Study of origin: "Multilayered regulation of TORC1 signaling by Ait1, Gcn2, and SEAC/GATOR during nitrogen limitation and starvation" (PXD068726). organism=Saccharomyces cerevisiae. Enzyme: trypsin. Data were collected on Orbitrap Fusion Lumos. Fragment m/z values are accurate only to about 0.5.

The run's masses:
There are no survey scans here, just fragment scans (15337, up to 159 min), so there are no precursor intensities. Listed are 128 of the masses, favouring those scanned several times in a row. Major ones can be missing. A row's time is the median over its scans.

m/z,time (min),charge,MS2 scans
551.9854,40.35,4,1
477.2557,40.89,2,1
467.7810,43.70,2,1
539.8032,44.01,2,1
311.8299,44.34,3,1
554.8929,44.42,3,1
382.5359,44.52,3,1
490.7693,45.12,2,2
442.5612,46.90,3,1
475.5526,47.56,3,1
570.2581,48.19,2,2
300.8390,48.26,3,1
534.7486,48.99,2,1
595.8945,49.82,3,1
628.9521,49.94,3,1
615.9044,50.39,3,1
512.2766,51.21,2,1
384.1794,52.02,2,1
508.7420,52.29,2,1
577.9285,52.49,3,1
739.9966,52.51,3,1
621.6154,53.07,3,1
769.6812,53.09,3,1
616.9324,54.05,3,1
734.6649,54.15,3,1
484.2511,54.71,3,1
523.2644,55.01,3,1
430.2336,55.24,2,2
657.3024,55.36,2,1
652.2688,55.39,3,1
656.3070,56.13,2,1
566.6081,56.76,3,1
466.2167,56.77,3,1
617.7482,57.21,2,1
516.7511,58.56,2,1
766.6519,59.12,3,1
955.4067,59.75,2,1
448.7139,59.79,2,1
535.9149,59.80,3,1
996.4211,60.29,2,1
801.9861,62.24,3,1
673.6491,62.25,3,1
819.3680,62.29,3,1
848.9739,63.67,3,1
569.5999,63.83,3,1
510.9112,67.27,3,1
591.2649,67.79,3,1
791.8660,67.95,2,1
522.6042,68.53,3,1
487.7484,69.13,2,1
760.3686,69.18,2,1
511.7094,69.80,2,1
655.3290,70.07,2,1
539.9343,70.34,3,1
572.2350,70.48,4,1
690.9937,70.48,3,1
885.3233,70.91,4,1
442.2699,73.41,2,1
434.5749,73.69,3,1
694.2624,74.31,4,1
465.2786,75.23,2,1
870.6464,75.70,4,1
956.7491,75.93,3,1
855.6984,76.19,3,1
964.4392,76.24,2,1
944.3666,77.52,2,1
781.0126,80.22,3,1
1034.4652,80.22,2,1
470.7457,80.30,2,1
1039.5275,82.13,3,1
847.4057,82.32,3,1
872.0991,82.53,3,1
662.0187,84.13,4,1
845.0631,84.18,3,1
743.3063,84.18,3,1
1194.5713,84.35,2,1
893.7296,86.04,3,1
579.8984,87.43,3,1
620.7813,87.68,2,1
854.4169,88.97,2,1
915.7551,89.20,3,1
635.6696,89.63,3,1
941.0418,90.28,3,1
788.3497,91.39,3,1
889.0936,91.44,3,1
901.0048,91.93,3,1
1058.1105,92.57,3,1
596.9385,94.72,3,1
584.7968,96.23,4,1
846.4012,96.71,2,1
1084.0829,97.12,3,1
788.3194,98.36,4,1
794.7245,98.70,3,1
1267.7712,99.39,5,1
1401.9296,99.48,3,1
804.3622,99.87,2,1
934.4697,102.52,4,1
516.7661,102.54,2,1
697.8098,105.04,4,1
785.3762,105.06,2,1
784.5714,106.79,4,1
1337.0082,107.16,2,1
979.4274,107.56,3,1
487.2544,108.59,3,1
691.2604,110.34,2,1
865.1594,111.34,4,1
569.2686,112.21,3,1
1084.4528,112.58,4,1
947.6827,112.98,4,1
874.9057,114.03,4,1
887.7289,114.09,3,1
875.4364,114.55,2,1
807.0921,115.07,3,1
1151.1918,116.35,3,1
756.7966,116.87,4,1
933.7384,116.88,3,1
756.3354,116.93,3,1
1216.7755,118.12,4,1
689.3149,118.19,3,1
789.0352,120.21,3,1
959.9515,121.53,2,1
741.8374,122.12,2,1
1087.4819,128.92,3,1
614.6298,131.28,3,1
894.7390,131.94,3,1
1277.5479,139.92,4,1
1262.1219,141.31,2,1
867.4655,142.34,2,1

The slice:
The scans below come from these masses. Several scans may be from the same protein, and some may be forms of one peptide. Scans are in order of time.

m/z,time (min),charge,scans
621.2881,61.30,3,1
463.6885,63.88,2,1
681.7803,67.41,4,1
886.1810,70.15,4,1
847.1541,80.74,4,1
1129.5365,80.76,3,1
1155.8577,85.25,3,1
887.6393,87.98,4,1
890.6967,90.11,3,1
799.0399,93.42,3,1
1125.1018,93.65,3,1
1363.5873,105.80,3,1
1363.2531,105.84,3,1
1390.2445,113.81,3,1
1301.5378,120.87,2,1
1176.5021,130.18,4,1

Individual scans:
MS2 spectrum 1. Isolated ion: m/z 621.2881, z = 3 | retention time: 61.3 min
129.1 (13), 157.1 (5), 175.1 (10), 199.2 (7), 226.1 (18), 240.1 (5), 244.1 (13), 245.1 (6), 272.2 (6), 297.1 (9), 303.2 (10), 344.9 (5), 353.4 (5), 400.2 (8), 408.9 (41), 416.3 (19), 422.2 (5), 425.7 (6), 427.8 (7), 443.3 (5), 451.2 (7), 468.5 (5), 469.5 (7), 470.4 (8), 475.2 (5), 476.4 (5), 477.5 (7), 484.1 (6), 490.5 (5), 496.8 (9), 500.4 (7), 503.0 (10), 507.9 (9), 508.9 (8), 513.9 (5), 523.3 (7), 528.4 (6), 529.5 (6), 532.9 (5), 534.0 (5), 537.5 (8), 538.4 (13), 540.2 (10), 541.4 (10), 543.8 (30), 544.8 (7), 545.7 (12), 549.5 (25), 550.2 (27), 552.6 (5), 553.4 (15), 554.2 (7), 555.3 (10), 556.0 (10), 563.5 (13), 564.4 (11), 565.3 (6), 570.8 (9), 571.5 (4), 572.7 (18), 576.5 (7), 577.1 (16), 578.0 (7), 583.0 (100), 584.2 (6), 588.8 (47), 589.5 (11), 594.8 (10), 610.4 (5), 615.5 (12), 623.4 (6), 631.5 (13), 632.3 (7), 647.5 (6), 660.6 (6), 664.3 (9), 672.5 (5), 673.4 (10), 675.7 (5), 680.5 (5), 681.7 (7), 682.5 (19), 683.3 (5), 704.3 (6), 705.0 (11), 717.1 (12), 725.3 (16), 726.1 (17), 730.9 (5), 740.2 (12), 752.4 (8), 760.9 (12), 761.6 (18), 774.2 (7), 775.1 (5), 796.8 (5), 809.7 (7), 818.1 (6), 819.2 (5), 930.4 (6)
Possible identities:
- ENASTYGRS(+79.97)PSGFRPR - fairly high, 90%
- ENASTYGRSPS(+79.97)GFRPR - very low, 5%
Source protein: Triacylglycerol lipase 4 (TGL4, P36165)
Ions assigned (best match): 175.1 y1, 272.2 y2, 408.9 y7^2, 730.9 y12^2, 244.1 b2, 631.5 y11-H3PO4^2, 725.3 y13-H3PO4^2, 760.9 y14-H3PO4^2, 226.1 b2-H2O, 297.1 b3-H2O, 523.3 b10-H3PO4^2, 563.5 b15^3 or b10-H2O^2, 588.8 precursor-H3PO4^3

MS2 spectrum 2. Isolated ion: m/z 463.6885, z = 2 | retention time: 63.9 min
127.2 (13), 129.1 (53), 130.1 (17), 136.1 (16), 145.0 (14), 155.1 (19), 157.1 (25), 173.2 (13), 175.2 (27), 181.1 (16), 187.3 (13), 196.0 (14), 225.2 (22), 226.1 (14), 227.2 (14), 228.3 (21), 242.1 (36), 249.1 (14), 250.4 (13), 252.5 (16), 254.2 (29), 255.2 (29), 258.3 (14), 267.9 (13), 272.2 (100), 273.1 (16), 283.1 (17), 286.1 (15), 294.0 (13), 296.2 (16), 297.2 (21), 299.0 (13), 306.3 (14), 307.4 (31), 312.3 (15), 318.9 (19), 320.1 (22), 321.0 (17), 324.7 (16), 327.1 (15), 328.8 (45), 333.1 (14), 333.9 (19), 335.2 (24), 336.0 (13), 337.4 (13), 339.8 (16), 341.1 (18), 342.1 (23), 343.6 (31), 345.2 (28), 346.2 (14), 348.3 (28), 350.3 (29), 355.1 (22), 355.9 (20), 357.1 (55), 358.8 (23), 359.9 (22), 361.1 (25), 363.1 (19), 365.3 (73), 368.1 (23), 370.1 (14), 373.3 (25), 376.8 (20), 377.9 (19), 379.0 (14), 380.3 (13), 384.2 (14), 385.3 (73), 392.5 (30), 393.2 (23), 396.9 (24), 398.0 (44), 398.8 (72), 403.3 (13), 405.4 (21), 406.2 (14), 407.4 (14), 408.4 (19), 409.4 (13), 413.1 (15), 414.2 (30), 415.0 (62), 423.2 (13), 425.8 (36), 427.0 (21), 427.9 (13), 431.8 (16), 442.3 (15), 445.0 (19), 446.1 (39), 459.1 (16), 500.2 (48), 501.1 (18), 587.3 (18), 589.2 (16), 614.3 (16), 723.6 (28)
Possible identities:
- DGS(+79.97)SDIPR - fairly high, 90%
- DGSS(+79.97)DIPR - very low, 10%
Source protein: Protein kinase-like protein SCY1 (SCY1, P53009)
Ions assigned (best match): 175.2 y1, 272.2 y2, 385.3 y3, 500.2 y4, 587.3 y5, 173.2 b2, 328.8 y6-H3PO4^2, 155.1 b2-H2O, 242.1 b3-H3PO4, 145.0 a2, 415.0 precursor-H3PO4^2, 501.1 y4 isotope

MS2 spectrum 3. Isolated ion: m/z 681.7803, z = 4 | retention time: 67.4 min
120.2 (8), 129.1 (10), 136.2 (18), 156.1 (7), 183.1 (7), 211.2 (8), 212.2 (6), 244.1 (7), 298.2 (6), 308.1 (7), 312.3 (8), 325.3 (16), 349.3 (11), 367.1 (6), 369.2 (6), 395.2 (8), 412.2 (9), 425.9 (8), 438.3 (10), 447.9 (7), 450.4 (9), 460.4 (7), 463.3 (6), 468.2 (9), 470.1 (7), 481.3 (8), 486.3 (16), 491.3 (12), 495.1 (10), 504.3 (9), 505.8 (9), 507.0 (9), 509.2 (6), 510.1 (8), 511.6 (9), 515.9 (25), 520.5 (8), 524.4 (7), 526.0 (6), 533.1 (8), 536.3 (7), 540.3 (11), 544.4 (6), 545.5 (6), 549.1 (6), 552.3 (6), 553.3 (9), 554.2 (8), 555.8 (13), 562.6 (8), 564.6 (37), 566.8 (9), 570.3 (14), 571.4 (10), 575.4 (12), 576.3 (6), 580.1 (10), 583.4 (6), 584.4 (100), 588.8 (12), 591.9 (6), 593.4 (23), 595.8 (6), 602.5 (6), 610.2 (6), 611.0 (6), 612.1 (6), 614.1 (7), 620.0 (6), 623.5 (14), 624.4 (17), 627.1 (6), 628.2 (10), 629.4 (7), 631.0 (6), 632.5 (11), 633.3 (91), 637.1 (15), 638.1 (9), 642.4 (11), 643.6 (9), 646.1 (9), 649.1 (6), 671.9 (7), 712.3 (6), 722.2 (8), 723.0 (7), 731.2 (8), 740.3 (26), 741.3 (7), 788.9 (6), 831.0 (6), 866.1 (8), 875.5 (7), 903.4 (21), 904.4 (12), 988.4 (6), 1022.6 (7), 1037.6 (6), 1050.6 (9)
Possible identities:
- LTDHSGEYFTSNS(+79.97)TSS(+79.97)LNHHSSR - very low, 25%
- LTDHSGEYFTSNSTS(+79.97)S(+79.97)LNHHSSR - very low, 20%
- LTDHSGEYFTSNST(+79.97)SS(+79.97)LNHHSSR - very low, 20%
- LTDHSGEYFTS(+79.97)NSTSS(+79.97)LNHHSSR - very low, 10%
- another sequence or form - very low, 25%
Source protein: Serine/threonine-protein phosphatase PP-Z1 (PPZ1, P26570), if the peptide is right
Ions assigned (best match): 349.3 y3, 486.3 y4, 623.5 y5, 740.3 b7, 903.4 b8, 1050.6 b9, 620.0 b11^2, 468.2 y4-H2O, 460.4 y8-H3PO4^2, 536.3 b5-H2O, 312.3 b3-H2O or y5^2, 120.2 imm F, 136.2 imm Y, 741.3 b7 isotope, 904.4 b8 isotope

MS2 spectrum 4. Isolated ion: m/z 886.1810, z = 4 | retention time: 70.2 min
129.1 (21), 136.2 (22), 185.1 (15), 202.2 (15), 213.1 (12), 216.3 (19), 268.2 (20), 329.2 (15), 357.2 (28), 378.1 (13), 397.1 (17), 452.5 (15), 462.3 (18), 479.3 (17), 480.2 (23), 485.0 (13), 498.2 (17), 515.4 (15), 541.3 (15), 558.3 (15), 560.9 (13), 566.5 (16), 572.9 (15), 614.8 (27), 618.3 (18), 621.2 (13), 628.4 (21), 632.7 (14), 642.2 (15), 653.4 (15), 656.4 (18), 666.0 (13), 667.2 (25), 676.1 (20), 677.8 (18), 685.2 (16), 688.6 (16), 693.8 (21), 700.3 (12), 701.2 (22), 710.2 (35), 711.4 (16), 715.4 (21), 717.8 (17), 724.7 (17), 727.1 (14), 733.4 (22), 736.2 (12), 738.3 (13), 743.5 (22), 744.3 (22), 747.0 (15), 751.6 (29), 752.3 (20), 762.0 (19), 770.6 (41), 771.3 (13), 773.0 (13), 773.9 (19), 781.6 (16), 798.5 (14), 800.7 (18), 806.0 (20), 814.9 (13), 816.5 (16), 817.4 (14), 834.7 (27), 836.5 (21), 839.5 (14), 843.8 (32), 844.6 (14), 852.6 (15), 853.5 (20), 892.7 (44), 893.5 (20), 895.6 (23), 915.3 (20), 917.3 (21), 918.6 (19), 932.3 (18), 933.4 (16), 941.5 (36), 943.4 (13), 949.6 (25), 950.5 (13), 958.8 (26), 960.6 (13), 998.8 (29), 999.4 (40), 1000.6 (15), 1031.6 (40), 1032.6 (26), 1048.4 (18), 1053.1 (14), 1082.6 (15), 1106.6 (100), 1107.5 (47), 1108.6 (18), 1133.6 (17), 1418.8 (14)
Possible identities:
- RSLPSSSTTNTNSNVPDPST(+79.97)PSKPNLEVNHQR - medium, 75%
- RSLPSSSTTNTNSNVPDPSTPS(+79.97)KPNLEVNHQR - very low, 10%
- RSLPSSSTTNTNSNVPDPS(+79.97)TPSKPNLEVNHQR - very low, 10%
Source protein: Serine/threonine-protein phosphatase PP-Z1 (PPZ1, P26570)
Ions assigned (best match): 653.4 y5, 895.6 y7, 1106.6 y9, 1418.8 y12, 710.2 y12^2, 892.7 y15^2, 998.8 y17^2, 1048.4 y18^2, 357.2 b3, 541.3 b5, 628.4 b6, 715.4 b7, 816.5 b8, 1031.6 b10, 773.9 b15^2, 999.4 y18-H3PO4^2, 129.1 a1, 329.2 a3, 843.8 y15-H3PO4^2 or y14^2, 1032.6 b10 isotope, 1107.5 y9 isotope

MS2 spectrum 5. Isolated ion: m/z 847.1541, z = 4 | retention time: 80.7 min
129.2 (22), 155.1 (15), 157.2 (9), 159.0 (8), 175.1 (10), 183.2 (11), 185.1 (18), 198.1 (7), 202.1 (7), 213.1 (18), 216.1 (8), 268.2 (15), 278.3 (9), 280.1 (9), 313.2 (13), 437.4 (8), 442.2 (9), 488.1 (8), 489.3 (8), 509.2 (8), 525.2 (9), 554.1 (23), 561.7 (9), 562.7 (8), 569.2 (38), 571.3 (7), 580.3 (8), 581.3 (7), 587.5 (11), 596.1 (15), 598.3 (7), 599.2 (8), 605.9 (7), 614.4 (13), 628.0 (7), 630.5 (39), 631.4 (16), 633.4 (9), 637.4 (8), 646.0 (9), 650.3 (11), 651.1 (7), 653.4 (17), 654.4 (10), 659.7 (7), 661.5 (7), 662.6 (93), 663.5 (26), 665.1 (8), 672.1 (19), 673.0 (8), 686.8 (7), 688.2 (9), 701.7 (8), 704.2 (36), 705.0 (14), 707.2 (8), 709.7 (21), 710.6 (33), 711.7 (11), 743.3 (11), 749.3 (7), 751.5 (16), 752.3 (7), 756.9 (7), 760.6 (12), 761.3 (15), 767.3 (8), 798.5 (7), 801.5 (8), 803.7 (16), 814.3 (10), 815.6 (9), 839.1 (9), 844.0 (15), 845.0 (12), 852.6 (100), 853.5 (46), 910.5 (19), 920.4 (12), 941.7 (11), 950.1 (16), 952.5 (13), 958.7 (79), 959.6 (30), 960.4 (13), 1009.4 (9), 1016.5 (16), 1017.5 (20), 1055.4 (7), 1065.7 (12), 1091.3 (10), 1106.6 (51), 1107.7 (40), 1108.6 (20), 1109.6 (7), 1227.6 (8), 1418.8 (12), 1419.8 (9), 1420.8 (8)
Possible identities:
- S(+79.97)LPSSSTTNTNSNVPDPSTPSKPNLEVNHQR - low, 40%
- SLPS(+79.97)SSTTNTNSNVPDPSTPSKPNLEVNHQR - very low, 15%
- SLPSSS(+79.97)TTNTNSNVPDPSTPSKPNLEVNHQR - very low, 15%
- SLPSS(+79.97)STTNTNSNVPDPSTPSKPNLEVNHQR - very low, 10%
- another sequence or form - very low, 20%
Source protein: Serine/threonine-protein phosphatase PP-Z1 (PPZ1, P26570), if the peptide is right
Ions assigned (best match): 175.1 y1, 653.4 y5, 1009.4 y8, 1106.6 y9, 661.5 y11^2, 1418.8 y12, 852.6 y15^2, 958.7 y17^2, 710.6 y19^3, 157.2 y1-H2O, 183.2 b2-H3PO4, 280.1 b3-H3PO4, 743.3 b8-H3PO4, 554.1 y9^2 or y4, 1107.7 y9 isotope, 1419.8 y12 isotope

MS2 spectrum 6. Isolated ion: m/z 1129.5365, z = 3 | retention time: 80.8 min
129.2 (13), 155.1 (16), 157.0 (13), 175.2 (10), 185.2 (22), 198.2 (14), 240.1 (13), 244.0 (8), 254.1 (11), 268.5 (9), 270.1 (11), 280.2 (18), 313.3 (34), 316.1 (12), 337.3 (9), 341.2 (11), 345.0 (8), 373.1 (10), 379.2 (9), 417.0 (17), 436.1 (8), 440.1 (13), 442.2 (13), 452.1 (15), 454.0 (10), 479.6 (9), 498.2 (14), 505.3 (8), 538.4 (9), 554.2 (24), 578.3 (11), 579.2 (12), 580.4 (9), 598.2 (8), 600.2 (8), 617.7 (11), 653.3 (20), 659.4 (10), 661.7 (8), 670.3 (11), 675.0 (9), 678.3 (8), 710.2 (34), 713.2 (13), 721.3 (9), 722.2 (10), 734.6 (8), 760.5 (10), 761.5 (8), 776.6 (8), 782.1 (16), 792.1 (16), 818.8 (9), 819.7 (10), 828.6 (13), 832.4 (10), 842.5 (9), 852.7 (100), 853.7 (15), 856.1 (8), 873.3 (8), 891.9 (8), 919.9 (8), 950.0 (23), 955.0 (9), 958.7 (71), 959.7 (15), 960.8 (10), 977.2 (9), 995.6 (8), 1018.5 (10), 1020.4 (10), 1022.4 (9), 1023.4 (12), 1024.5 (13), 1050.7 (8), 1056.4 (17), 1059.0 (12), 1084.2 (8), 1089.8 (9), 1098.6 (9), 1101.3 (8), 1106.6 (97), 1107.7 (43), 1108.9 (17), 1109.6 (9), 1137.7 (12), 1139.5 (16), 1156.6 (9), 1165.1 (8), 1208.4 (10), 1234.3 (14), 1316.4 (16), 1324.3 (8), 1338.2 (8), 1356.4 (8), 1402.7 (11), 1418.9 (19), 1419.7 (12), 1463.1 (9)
Possible identities:
- SLPS(+79.97)SSTTNTNSNVPDPSTPSKPNLEVNHQR isolated at M+1 - very low, 30%
- S(+79.97)LPSSSTTNTNSNVPDPSTPSKPNLEVNHQR isolated at M+1 - very low, 25%
- SLPSS(+79.97)STTNTNSNVPDPSTPSKPNLEVNHQR isolated at M+1 - very low, 15%
- SLPSSS(+79.97)TTNTNSNVPDPSTPSKPNLEVNHQR isolated at M+1 - very low, 15%
Source protein: Serine/threonine-protein phosphatase PP-Z1 (PPZ1, P26570)
Ions assigned (best match): 175.2 y1, 440.1 y3, 554.2 y4, 653.3 y5, 1106.6 y9, 1418.9 y12, 710.2 y12^2, 852.7 y15^2, 958.7 y17^2, 1056.4 b10, 280.2 b3-H2O, 722.2 b7-H2O, 270.1 a3, 1107.7 y9 isotope, 1419.7 y12 isotope

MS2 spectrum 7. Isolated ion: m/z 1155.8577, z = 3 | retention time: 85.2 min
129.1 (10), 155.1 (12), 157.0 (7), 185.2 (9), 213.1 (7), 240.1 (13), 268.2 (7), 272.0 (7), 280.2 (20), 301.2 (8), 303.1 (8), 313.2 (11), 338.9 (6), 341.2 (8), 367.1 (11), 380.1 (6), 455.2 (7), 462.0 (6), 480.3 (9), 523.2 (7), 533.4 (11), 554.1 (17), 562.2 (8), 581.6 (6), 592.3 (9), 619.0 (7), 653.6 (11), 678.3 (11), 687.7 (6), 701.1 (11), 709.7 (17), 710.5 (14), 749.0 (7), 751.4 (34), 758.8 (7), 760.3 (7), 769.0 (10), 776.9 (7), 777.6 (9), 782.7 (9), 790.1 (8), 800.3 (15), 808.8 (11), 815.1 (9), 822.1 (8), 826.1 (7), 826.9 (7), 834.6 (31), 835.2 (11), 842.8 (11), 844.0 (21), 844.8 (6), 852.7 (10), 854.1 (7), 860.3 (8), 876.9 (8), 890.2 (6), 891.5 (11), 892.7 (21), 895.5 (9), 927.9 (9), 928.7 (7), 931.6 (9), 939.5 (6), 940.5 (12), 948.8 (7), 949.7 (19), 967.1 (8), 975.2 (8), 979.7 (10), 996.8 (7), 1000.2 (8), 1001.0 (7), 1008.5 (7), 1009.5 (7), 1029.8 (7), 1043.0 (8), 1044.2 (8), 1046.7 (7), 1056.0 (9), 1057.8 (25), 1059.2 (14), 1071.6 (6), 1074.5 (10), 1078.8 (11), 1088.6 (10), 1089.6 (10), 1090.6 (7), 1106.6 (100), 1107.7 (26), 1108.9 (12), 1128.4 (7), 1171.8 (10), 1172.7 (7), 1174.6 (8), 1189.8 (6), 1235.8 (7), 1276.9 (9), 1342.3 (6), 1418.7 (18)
Possible identities:
- SLPS(+79.97)SSTTNTNSNVPDPST(+79.97)PSKPNLEVNHQR - very low, 15%
- SLPSSSTTNTNS(+79.97)NVPDPST(+79.97)PSKPNLEVNHQR - very low, 15%
- SLPSSS(+79.97)TTNTNSNVPDPST(+79.97)PSKPNLEVNHQR - very low, 15%
- S(+79.97)LPSSSTTNTNSNVPDPST(+79.97)PSKPNLEVNHQR - very low, 10%
- another sequence or form - low, 45%
Source protein: Serine/threonine-protein phosphatase PP-Z1 (PPZ1, P26570), if the peptide is right
Ions assigned (best match): 303.1 y2, 653.6 y5, 895.5 y7, 1106.6 y9, 1418.7 y12, 892.7 y15^2, 157.0 y1-H2O, 1088.6 y9-H2O, 751.4 y13-H3PO4^2, 280.2 b3-H2O, 367.1 b4-H3PO4, 554.1 y4 or y9^2, 949.7 y17-H3PO4^2 or y16^2, 1089.6 y9-NH3 or y29^3, 1107.7 y9 isotope

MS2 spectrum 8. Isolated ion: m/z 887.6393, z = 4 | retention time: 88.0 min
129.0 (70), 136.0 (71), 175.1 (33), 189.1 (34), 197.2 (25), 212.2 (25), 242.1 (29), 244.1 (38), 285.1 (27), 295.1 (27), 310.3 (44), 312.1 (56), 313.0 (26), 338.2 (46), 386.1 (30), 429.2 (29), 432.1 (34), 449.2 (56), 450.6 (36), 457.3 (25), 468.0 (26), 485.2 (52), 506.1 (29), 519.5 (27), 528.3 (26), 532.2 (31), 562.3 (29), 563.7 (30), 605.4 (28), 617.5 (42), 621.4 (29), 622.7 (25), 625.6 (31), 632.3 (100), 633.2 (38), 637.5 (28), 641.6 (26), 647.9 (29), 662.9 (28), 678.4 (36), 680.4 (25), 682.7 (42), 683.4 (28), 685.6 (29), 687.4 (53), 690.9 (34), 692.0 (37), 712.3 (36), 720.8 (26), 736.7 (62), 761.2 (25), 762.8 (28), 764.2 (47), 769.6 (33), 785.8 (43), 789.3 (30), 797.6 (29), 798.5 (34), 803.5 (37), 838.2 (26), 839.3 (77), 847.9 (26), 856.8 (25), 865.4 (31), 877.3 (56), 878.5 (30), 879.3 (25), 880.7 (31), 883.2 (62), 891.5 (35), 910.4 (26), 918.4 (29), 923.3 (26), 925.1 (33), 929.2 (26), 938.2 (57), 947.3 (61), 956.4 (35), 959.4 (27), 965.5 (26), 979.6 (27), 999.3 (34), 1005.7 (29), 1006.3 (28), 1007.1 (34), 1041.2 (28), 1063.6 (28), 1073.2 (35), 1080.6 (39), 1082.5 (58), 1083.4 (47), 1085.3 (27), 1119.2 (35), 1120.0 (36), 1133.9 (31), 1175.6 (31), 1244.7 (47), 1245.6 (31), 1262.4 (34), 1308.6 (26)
Possible identities:
- LSHFFPSYTNSSGMGAASTDQSS(+79.97)TQGEELHHR isolated at M+1 - very low, 35%
- LSHFFPSYTNSSGMGAASTDQSST(+79.97)QGEELHHR isolated at M+1 - very low, 20%
- LSHFFPSYTNSSGMGAASTDQS(+79.97)STQGEELHHR isolated at M+1 - very low, 20%
- LSHFFPSYTNSSGMGAAST(+79.97)DQSSTQGEELHHR isolated at M+1 - very low, 10%
- another sequence or form - very low, 15%
Source protein: Myo-inositol transporter 2 (ITR2, P30606)
Ions assigned (best match): 175.1 y1, 312.1 y2, 449.2 y3, 562.3 y4, 877.3 y7, 637.5 y10^2, 1133.9 y21^2, 856.8 y24^3, 338.2 b3, 485.2 b4, 632.3 b5, 1175.6 y10-H3PO4, 918.4 y17-H3PO4^2, 1041.2 y20-H3PO4^2, 457.3 a4, 136.0 imm Y, 633.2 b5 isotope

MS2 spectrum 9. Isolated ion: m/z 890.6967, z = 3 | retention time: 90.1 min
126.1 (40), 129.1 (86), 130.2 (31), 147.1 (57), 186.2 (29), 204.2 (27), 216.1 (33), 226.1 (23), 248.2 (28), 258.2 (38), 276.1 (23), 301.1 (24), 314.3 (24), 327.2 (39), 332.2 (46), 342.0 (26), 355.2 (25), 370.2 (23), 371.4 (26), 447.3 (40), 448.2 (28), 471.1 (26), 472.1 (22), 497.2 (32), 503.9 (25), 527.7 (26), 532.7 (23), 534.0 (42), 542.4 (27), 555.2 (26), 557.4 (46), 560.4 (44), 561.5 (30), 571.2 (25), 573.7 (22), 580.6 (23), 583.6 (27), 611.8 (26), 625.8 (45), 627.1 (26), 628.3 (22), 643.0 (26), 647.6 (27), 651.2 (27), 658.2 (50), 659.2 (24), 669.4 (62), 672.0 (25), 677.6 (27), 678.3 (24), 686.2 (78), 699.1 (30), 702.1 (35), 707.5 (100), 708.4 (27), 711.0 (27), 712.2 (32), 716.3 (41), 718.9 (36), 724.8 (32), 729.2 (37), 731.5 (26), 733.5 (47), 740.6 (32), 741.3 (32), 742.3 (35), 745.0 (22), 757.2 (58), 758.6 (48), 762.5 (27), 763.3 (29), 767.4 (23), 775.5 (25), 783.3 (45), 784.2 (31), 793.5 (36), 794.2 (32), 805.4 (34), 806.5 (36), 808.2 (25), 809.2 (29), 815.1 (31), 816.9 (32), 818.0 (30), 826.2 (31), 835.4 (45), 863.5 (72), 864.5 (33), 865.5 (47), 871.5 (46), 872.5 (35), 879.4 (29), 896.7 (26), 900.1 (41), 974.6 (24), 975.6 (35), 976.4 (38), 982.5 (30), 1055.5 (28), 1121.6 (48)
Possible identities:
- RGQTNEANS(+79.97)DS(+79.97)DNEQGVFLDGQK isolated at M+1 - high, 98%
Source protein: Putative lipase YDR444W (YDR444W, Q04093)
Ions assigned: 147.1 y1, 332.2 y3, 447.3 y4, 560.4 y5, 707.5 y6, 806.5 y7, 863.5 y8, 900.1 y15^2, 557.4 b5, 686.2 b6, 871.5 b8, 775.5 b13^2, 542.4 y5-H2O, 974.6 y9-NH3, 611.8 b11-H3PO4^2, 186.2 a2, 129.1 a1 or y1-H2O, 314.3 a3 or y3-H2O, 1055.5 b10-H3PO4 or b18^2, 708.4 y6 isotope, 864.5 y8 isotope

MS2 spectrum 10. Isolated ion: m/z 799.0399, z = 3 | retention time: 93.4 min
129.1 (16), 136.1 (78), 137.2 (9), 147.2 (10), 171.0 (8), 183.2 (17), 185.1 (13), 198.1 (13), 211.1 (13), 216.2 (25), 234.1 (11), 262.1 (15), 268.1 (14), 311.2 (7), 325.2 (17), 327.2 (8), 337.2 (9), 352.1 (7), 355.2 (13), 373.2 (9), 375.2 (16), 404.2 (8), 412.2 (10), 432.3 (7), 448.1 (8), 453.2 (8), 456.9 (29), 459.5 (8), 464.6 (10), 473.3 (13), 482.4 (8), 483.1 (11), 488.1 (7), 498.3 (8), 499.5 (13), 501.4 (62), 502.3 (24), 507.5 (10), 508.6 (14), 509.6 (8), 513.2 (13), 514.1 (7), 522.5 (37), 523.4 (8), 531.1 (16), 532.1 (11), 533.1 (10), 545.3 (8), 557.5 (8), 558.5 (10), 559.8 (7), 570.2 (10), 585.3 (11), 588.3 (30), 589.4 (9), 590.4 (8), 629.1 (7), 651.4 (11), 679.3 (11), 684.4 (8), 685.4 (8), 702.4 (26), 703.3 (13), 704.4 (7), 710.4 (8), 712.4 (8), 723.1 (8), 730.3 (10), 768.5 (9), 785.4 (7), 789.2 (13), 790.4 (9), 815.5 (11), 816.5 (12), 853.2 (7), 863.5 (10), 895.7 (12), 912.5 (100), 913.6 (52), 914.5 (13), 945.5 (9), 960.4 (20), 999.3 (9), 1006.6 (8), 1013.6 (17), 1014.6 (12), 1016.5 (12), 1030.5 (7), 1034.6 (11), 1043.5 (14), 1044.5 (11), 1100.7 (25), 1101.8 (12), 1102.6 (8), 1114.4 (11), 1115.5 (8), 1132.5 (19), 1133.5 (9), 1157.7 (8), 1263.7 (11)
Possible identities:
- KSS(+79.97)FGSDGNTAYSTPLNSPGLSK - low, 50%
- KS(+79.97)SFGSDGNTAYSTPLNSPGLSK - very low, 25%
- KSSFGS(+79.97)DGNTAYSTPLNSPGLSK - very low, 20%
Source protein: Serine/threonine-protein phosphatase PP-Z1 (PPZ1, P26570)
Ions assigned (best match): 147.2 y1, 234.1 y2, 404.2 y4, 501.4 y5, 588.3 y6, 702.4 y7, 815.5 y8, 912.5 y9, 456.9 y9^2, 1013.6 y10, 507.5 y10^2, 1100.7 y11, 1263.7 y12, 216.2 b2, 789.2 b7, 960.4 b9, 1132.5 b11, 129.1 y1-H2O, 684.4 y7-H2O, 685.4 y7-NH3, 513.2 b4-NH3, 1043.5 b10-H2O, 482.4 b10-H3PO4^2, 522.5 b10-H2O^2, 355.2 a3, 136.1 imm Y, 502.3 y5 isotope, 589.4 y6 isotope, 703.3 y7 isotope, 913.6 y9 isotope, 1014.6 y10 isotope, 1044.5 b10-H2O isotope, 1101.8 y11 isotope, 1133.5 b11 isotope

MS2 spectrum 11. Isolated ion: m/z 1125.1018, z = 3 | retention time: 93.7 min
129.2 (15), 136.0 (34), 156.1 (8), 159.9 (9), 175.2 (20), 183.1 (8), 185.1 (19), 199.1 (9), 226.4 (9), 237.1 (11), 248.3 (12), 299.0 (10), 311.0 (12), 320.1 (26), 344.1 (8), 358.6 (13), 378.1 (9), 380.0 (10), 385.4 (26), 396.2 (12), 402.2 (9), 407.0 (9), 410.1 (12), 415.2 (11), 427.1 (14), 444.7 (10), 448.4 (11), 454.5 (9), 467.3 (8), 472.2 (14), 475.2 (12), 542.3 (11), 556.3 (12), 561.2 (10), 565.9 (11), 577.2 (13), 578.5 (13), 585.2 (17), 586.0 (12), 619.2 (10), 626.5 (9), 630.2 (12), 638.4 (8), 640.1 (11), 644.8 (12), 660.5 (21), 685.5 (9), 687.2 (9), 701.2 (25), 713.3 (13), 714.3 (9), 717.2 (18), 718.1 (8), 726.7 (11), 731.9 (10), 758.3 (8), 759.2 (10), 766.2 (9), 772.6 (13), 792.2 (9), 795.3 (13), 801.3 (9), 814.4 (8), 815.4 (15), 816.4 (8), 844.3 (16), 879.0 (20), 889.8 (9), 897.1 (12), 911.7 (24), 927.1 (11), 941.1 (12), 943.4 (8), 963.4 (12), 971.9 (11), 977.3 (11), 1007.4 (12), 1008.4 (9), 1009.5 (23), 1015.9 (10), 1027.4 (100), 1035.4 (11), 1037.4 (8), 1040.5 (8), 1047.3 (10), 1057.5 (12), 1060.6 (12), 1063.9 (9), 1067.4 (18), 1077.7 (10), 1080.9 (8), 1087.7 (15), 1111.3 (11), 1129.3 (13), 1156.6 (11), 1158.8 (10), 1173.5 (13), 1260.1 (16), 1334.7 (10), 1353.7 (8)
Possible identities:
- SSYS(+79.97)STYYENALT(+79.97)DDDNDDKDNDISHTK - very low, 25%
- SSYSS(+79.97)TYYENALT(+79.97)DDDNDDKDNDISHTK - very low, 15%
- SSYSST(+79.97)YYENALT(+79.97)DDDNDDKDNDISHTK - very low, 15%
- SS(+79.97)YSSTYYENALT(+79.97)DDDNDDKDNDISHTK - very low, 5%
- another sequence or form - low, 40%
Source protein: Serine/threonine-protein phosphatase PP-Z1 (PPZ1, P26570), if the peptide is right
Ions assigned (best match): 248.3 y2, 385.4 y3, 472.2 y4, 814.4 y7, 1057.5 y9, 175.2 b2, 1040.5 y9-NH3, 758.3 b7-H3PO4, 136.0 imm Y

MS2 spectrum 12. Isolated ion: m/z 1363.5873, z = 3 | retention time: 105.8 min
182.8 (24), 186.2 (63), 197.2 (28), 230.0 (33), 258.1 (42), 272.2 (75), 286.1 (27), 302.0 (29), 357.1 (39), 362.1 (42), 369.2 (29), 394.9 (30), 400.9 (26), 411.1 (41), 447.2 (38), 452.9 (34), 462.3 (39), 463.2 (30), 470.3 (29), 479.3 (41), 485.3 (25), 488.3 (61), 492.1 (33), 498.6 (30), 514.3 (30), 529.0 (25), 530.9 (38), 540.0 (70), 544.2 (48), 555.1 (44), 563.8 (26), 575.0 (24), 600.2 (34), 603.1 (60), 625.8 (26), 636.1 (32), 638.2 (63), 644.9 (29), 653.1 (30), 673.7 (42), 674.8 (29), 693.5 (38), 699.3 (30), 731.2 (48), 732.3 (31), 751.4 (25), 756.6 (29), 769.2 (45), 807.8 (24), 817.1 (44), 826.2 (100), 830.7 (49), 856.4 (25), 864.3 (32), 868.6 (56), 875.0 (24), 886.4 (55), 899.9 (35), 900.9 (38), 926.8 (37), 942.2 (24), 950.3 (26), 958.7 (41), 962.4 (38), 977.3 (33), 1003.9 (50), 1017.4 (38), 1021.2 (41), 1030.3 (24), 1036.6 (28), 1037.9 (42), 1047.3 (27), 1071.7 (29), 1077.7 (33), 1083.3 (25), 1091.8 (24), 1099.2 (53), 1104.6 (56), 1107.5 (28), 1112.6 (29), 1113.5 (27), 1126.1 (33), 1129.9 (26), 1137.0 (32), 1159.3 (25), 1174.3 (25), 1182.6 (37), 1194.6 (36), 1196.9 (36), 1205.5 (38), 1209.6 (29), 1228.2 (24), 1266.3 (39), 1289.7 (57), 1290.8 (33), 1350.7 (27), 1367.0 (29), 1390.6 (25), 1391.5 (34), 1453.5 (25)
Possible identities:
- IYGKPVQEEDADIDNLPS(+79.97)DEEPYTNDDDVQDSEPR isolated at M+1 - low, 55%
- IY(+79.97)GKPVQEEDADIDNLPSDEEPYTNDDDVQDSEPR isolated at M+1 - very low, 20%
- IYGKPVQEEDADIDNLPSDEEPY(+79.97)TNDDDVQDSEPR isolated at M+1 - very low, 10%
- another sequence or form - very low, 15%
Source protein: Ribosome biogenesis protein BMS1 (BMS1, Q08965)
Ions assigned (best match): 272.2 y2, 488.3 y4, 603.1 y5, 731.2 y6, 830.7 y7, 1289.7 y11, 1390.6 y12, 462.3 b4, 470.3 y4-H2O, 1290.8 y11 isotope

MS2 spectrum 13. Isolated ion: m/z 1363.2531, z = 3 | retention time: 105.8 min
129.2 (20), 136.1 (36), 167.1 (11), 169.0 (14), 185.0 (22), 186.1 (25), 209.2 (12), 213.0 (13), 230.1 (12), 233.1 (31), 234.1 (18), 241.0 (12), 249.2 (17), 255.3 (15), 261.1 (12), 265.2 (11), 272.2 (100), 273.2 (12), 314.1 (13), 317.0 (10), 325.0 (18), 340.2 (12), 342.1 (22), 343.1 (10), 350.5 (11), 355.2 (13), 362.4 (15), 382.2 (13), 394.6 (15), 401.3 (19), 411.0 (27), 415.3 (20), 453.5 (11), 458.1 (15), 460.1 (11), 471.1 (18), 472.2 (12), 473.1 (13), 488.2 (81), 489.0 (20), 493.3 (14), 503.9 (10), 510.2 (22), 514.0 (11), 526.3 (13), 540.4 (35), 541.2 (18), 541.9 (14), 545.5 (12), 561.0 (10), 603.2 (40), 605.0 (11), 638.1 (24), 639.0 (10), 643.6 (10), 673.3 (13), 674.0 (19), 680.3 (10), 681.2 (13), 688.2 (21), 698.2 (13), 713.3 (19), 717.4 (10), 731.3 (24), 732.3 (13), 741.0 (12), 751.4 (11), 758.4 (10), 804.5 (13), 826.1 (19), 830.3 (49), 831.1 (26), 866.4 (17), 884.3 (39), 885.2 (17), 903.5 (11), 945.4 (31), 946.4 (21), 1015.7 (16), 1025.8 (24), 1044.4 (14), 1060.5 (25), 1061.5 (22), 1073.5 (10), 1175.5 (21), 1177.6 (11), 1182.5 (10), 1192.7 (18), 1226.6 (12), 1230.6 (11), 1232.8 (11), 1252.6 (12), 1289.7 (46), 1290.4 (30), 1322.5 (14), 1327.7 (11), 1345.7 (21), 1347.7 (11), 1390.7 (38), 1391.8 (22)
Possible identities:
- IYGKPVQEEDADIDNLPS(+79.97)DEEPYTNDDDVQDSEPR - fairly high, 85%
- another sequence or form - very low, 15%
Source protein: Ribosome biogenesis protein BMS1 (BMS1, Q08965)
Ions assigned: 272.2 y2, 401.3 y3, 488.2 y4, 603.2 y5, 731.3 y6, 830.3 y7, 945.4 y8, 1060.5 y9, 1175.5 y10, 1289.7 y11, 1390.7 y12, 1044.4 b9, 1230.6 b11, 1345.7 b12, 673.3 b12^2, 713.3 y6-H2O, 249.2 a2, 758.4 a7, 136.1 imm Y, 732.3 y6 isotope, 831.1 y7 isotope, 946.4 y8 isotope, 1391.8 y12 isotope

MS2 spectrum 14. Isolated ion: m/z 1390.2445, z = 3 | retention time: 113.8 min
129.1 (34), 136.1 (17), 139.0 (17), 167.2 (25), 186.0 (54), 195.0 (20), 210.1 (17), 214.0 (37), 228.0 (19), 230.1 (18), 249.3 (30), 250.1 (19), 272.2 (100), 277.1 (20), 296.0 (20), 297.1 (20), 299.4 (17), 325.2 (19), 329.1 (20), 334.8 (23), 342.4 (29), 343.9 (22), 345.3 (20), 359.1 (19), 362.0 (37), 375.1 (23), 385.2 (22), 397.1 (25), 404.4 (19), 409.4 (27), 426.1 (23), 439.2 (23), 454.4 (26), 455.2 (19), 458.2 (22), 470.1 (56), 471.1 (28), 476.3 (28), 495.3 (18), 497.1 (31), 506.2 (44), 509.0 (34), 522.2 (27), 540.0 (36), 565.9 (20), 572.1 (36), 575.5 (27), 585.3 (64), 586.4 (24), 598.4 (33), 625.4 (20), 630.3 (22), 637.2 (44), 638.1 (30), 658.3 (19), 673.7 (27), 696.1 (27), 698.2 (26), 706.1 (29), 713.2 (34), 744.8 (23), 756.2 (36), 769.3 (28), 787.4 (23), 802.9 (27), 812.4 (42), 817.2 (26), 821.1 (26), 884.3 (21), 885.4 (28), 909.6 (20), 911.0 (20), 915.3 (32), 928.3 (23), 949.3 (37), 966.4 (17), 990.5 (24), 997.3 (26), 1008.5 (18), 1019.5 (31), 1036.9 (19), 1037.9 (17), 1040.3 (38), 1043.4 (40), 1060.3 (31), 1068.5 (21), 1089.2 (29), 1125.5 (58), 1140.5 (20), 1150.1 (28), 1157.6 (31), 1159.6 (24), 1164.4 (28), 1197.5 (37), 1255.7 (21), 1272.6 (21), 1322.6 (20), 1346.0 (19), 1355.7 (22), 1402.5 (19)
Possible identities:
- IYGKPVQEEDADIDNLPS(+79.97)DEEPYTNDDDVQDS(+79.97)EPR isolated at M+1 - very low, 30%
- IYGKPVQEEDADIDNLPSDEEPYT(+79.97)NDDDVQDS(+79.97)EPR isolated at M+1 - very low, 30%
- IYGKPVQEEDADIDNLPSDEEPY(+79.97)TNDDDVQDS(+79.97)EPR isolated at M+1 - very low, 25%
Source protein: Ribosome biogenesis protein BMS1 (BMS1, Q08965)
Ions assigned (best match): 272.2 y2, 1140.5 y9, 1355.7 y22^2, 277.1 b2, 658.3 b6, 915.3 b8, 458.2 b8^2, 1159.6 b10, 787.4 b14^2, 949.3 b17^2, 470.1 y4-H3PO4, 585.3 y5-H3PO4, 713.2 y6-H3PO4, 812.4 y7-H3PO4, 769.3 b7-NH3, 136.1 imm Y, 586.4 y5-H3PO4 isotope

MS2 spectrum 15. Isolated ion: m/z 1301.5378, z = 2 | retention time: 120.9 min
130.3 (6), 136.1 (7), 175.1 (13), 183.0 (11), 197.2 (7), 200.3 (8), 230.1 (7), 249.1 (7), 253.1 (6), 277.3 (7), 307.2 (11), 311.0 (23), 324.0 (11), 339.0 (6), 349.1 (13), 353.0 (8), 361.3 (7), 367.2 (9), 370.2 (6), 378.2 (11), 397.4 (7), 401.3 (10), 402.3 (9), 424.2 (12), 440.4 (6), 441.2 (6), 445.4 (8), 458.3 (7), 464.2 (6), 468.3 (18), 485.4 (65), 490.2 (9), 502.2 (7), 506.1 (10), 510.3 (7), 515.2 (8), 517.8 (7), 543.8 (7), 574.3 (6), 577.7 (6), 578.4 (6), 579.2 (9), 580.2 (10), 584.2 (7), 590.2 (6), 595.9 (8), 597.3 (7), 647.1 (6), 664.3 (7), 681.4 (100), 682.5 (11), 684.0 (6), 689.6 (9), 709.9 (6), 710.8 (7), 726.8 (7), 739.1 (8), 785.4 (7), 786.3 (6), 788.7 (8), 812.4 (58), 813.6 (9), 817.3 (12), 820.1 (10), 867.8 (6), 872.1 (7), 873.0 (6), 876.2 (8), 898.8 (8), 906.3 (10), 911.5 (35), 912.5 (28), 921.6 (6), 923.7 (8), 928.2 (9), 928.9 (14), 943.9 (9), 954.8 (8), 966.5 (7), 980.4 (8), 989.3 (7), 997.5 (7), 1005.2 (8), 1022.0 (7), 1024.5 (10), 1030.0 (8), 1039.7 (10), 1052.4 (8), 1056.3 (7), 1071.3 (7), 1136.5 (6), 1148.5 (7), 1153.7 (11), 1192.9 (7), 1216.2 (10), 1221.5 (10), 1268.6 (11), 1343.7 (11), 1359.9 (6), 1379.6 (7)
Possible identities:
- DNNNGDDDDEDDDEIVMPVPNVR - high, 99%
Source protein: Suppressor of kinetochore protein 1 (SKP1, P52286)
Ions assigned: 175.1 y1, 485.4 y4, 584.2 y5, 681.4 y6, 812.4 y7, 911.5 y8, 1024.5 y9, 1153.7 y10, 1268.6 y11, 872.1 y15^2, 230.1 b2, 458.3 b4, 515.2 b5, 370.2 y3-H2O, 468.3 y4-NH3, 664.3 y6-NH3, 1136.5 y10-NH3, 682.5 y6 isotope

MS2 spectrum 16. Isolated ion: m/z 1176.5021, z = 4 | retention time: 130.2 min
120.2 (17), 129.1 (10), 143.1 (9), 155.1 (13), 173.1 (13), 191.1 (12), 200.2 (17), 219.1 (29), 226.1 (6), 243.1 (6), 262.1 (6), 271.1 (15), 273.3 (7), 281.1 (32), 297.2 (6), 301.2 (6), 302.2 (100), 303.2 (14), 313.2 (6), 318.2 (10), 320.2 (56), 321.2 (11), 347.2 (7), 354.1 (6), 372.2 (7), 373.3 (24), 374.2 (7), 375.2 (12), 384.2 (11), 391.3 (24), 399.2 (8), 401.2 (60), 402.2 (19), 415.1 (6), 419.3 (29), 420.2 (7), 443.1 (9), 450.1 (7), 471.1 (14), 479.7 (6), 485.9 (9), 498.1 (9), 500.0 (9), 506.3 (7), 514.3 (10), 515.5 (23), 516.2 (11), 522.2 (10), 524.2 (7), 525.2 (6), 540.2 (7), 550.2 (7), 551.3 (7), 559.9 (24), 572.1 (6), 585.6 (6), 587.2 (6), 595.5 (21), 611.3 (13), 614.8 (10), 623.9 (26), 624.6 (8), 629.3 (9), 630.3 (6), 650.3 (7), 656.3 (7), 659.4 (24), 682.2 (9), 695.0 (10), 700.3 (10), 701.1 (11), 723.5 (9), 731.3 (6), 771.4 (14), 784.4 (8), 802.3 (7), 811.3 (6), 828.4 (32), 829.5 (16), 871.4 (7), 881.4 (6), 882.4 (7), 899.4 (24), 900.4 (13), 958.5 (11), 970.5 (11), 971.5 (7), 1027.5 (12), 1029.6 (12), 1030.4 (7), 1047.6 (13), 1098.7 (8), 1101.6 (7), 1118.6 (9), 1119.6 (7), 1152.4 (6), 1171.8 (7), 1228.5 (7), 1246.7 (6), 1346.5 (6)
Possible identities: no confident match

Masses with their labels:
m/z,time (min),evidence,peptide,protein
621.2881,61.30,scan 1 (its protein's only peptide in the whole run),ENASTYGRS(+79.97)PSGFRPR (site uncertain),TGL4 (rests on one peptide)
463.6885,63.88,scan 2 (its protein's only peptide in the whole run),DGS(+79.97)SDIPR (site uncertain),SCY1 (rests on one peptide)
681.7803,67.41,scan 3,LTDHSGEYFTSNS(+79.97)TSS(+79.97)LNHHSSR (only a guess),"PPZ1, if the peptide is right"
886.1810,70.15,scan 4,RSLPSSSTTNTNSNVPDPST(+79.97)PSKPNLEVNHQR (site uncertain),PPZ1
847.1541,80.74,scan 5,S(+79.97)LPSSSTTNTNSNVPDPSTPSKPNLEVNHQR (only a guess),"PPZ1, if the peptide is right"
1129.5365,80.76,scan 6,SLPS(+79.97)SSTTNTNSNVPDPSTPSKPNLEVNHQR isolated at M+1 (site uncertain),PPZ1
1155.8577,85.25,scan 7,SLPS(+79.97)SSTTNTNSNVPDPST(+79.97)PSKPNLEVNHQR (only a guess),"PPZ1, if the peptide is right"
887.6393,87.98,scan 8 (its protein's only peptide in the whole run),LSHFFPSYTNSSGMGAASTDQSS(+79.97)TQGEELHHR isolated at M+1 (site uncertain),ITR2 (rests on one peptide)
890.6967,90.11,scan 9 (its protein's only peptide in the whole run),RGQTNEANS(+79.97)DS(+79.97)DNEQGVFLDGQK isolated at M+1,YDR444W (rests on one peptide)
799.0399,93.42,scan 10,KSS(+79.97)FGSDGNTAYSTPLNSPGLSK (site uncertain),PPZ1
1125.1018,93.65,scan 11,SSYS(+79.97)STYYENALT(+79.97)DDDNDDKDNDISHTK (only a guess),"PPZ1, if the peptide is right"
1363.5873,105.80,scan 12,IYGKPVQEEDADIDNLPS(+79.97)DEEPYTNDDDVQDSEPR isolated at M+1 (site uncertain),BMS1
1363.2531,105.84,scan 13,IYGKPVQEEDADIDNLPS(+79.97)DEEPYTNDDDVQDSEPR,BMS1
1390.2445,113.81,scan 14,IYGKPVQEEDADIDNLPS(+79.97)DEEPYTNDDDVQDS(+79.97)EPR isolated at M+1 (site uncertain),BMS1
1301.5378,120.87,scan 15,DNNNGDDDDEDDDEIVMPVPNVR,SKP1
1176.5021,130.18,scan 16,unlabelled,-

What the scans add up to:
- Scans 4, 6 and 10: 3 peptides of Serine/threonine-protein phosphatase PP-Z1 (PPZ1, P26570). These scans cover residues 48-79 and 248-270 of its 692 residues. Scans 3, 5, 7 and 11 may belong here too.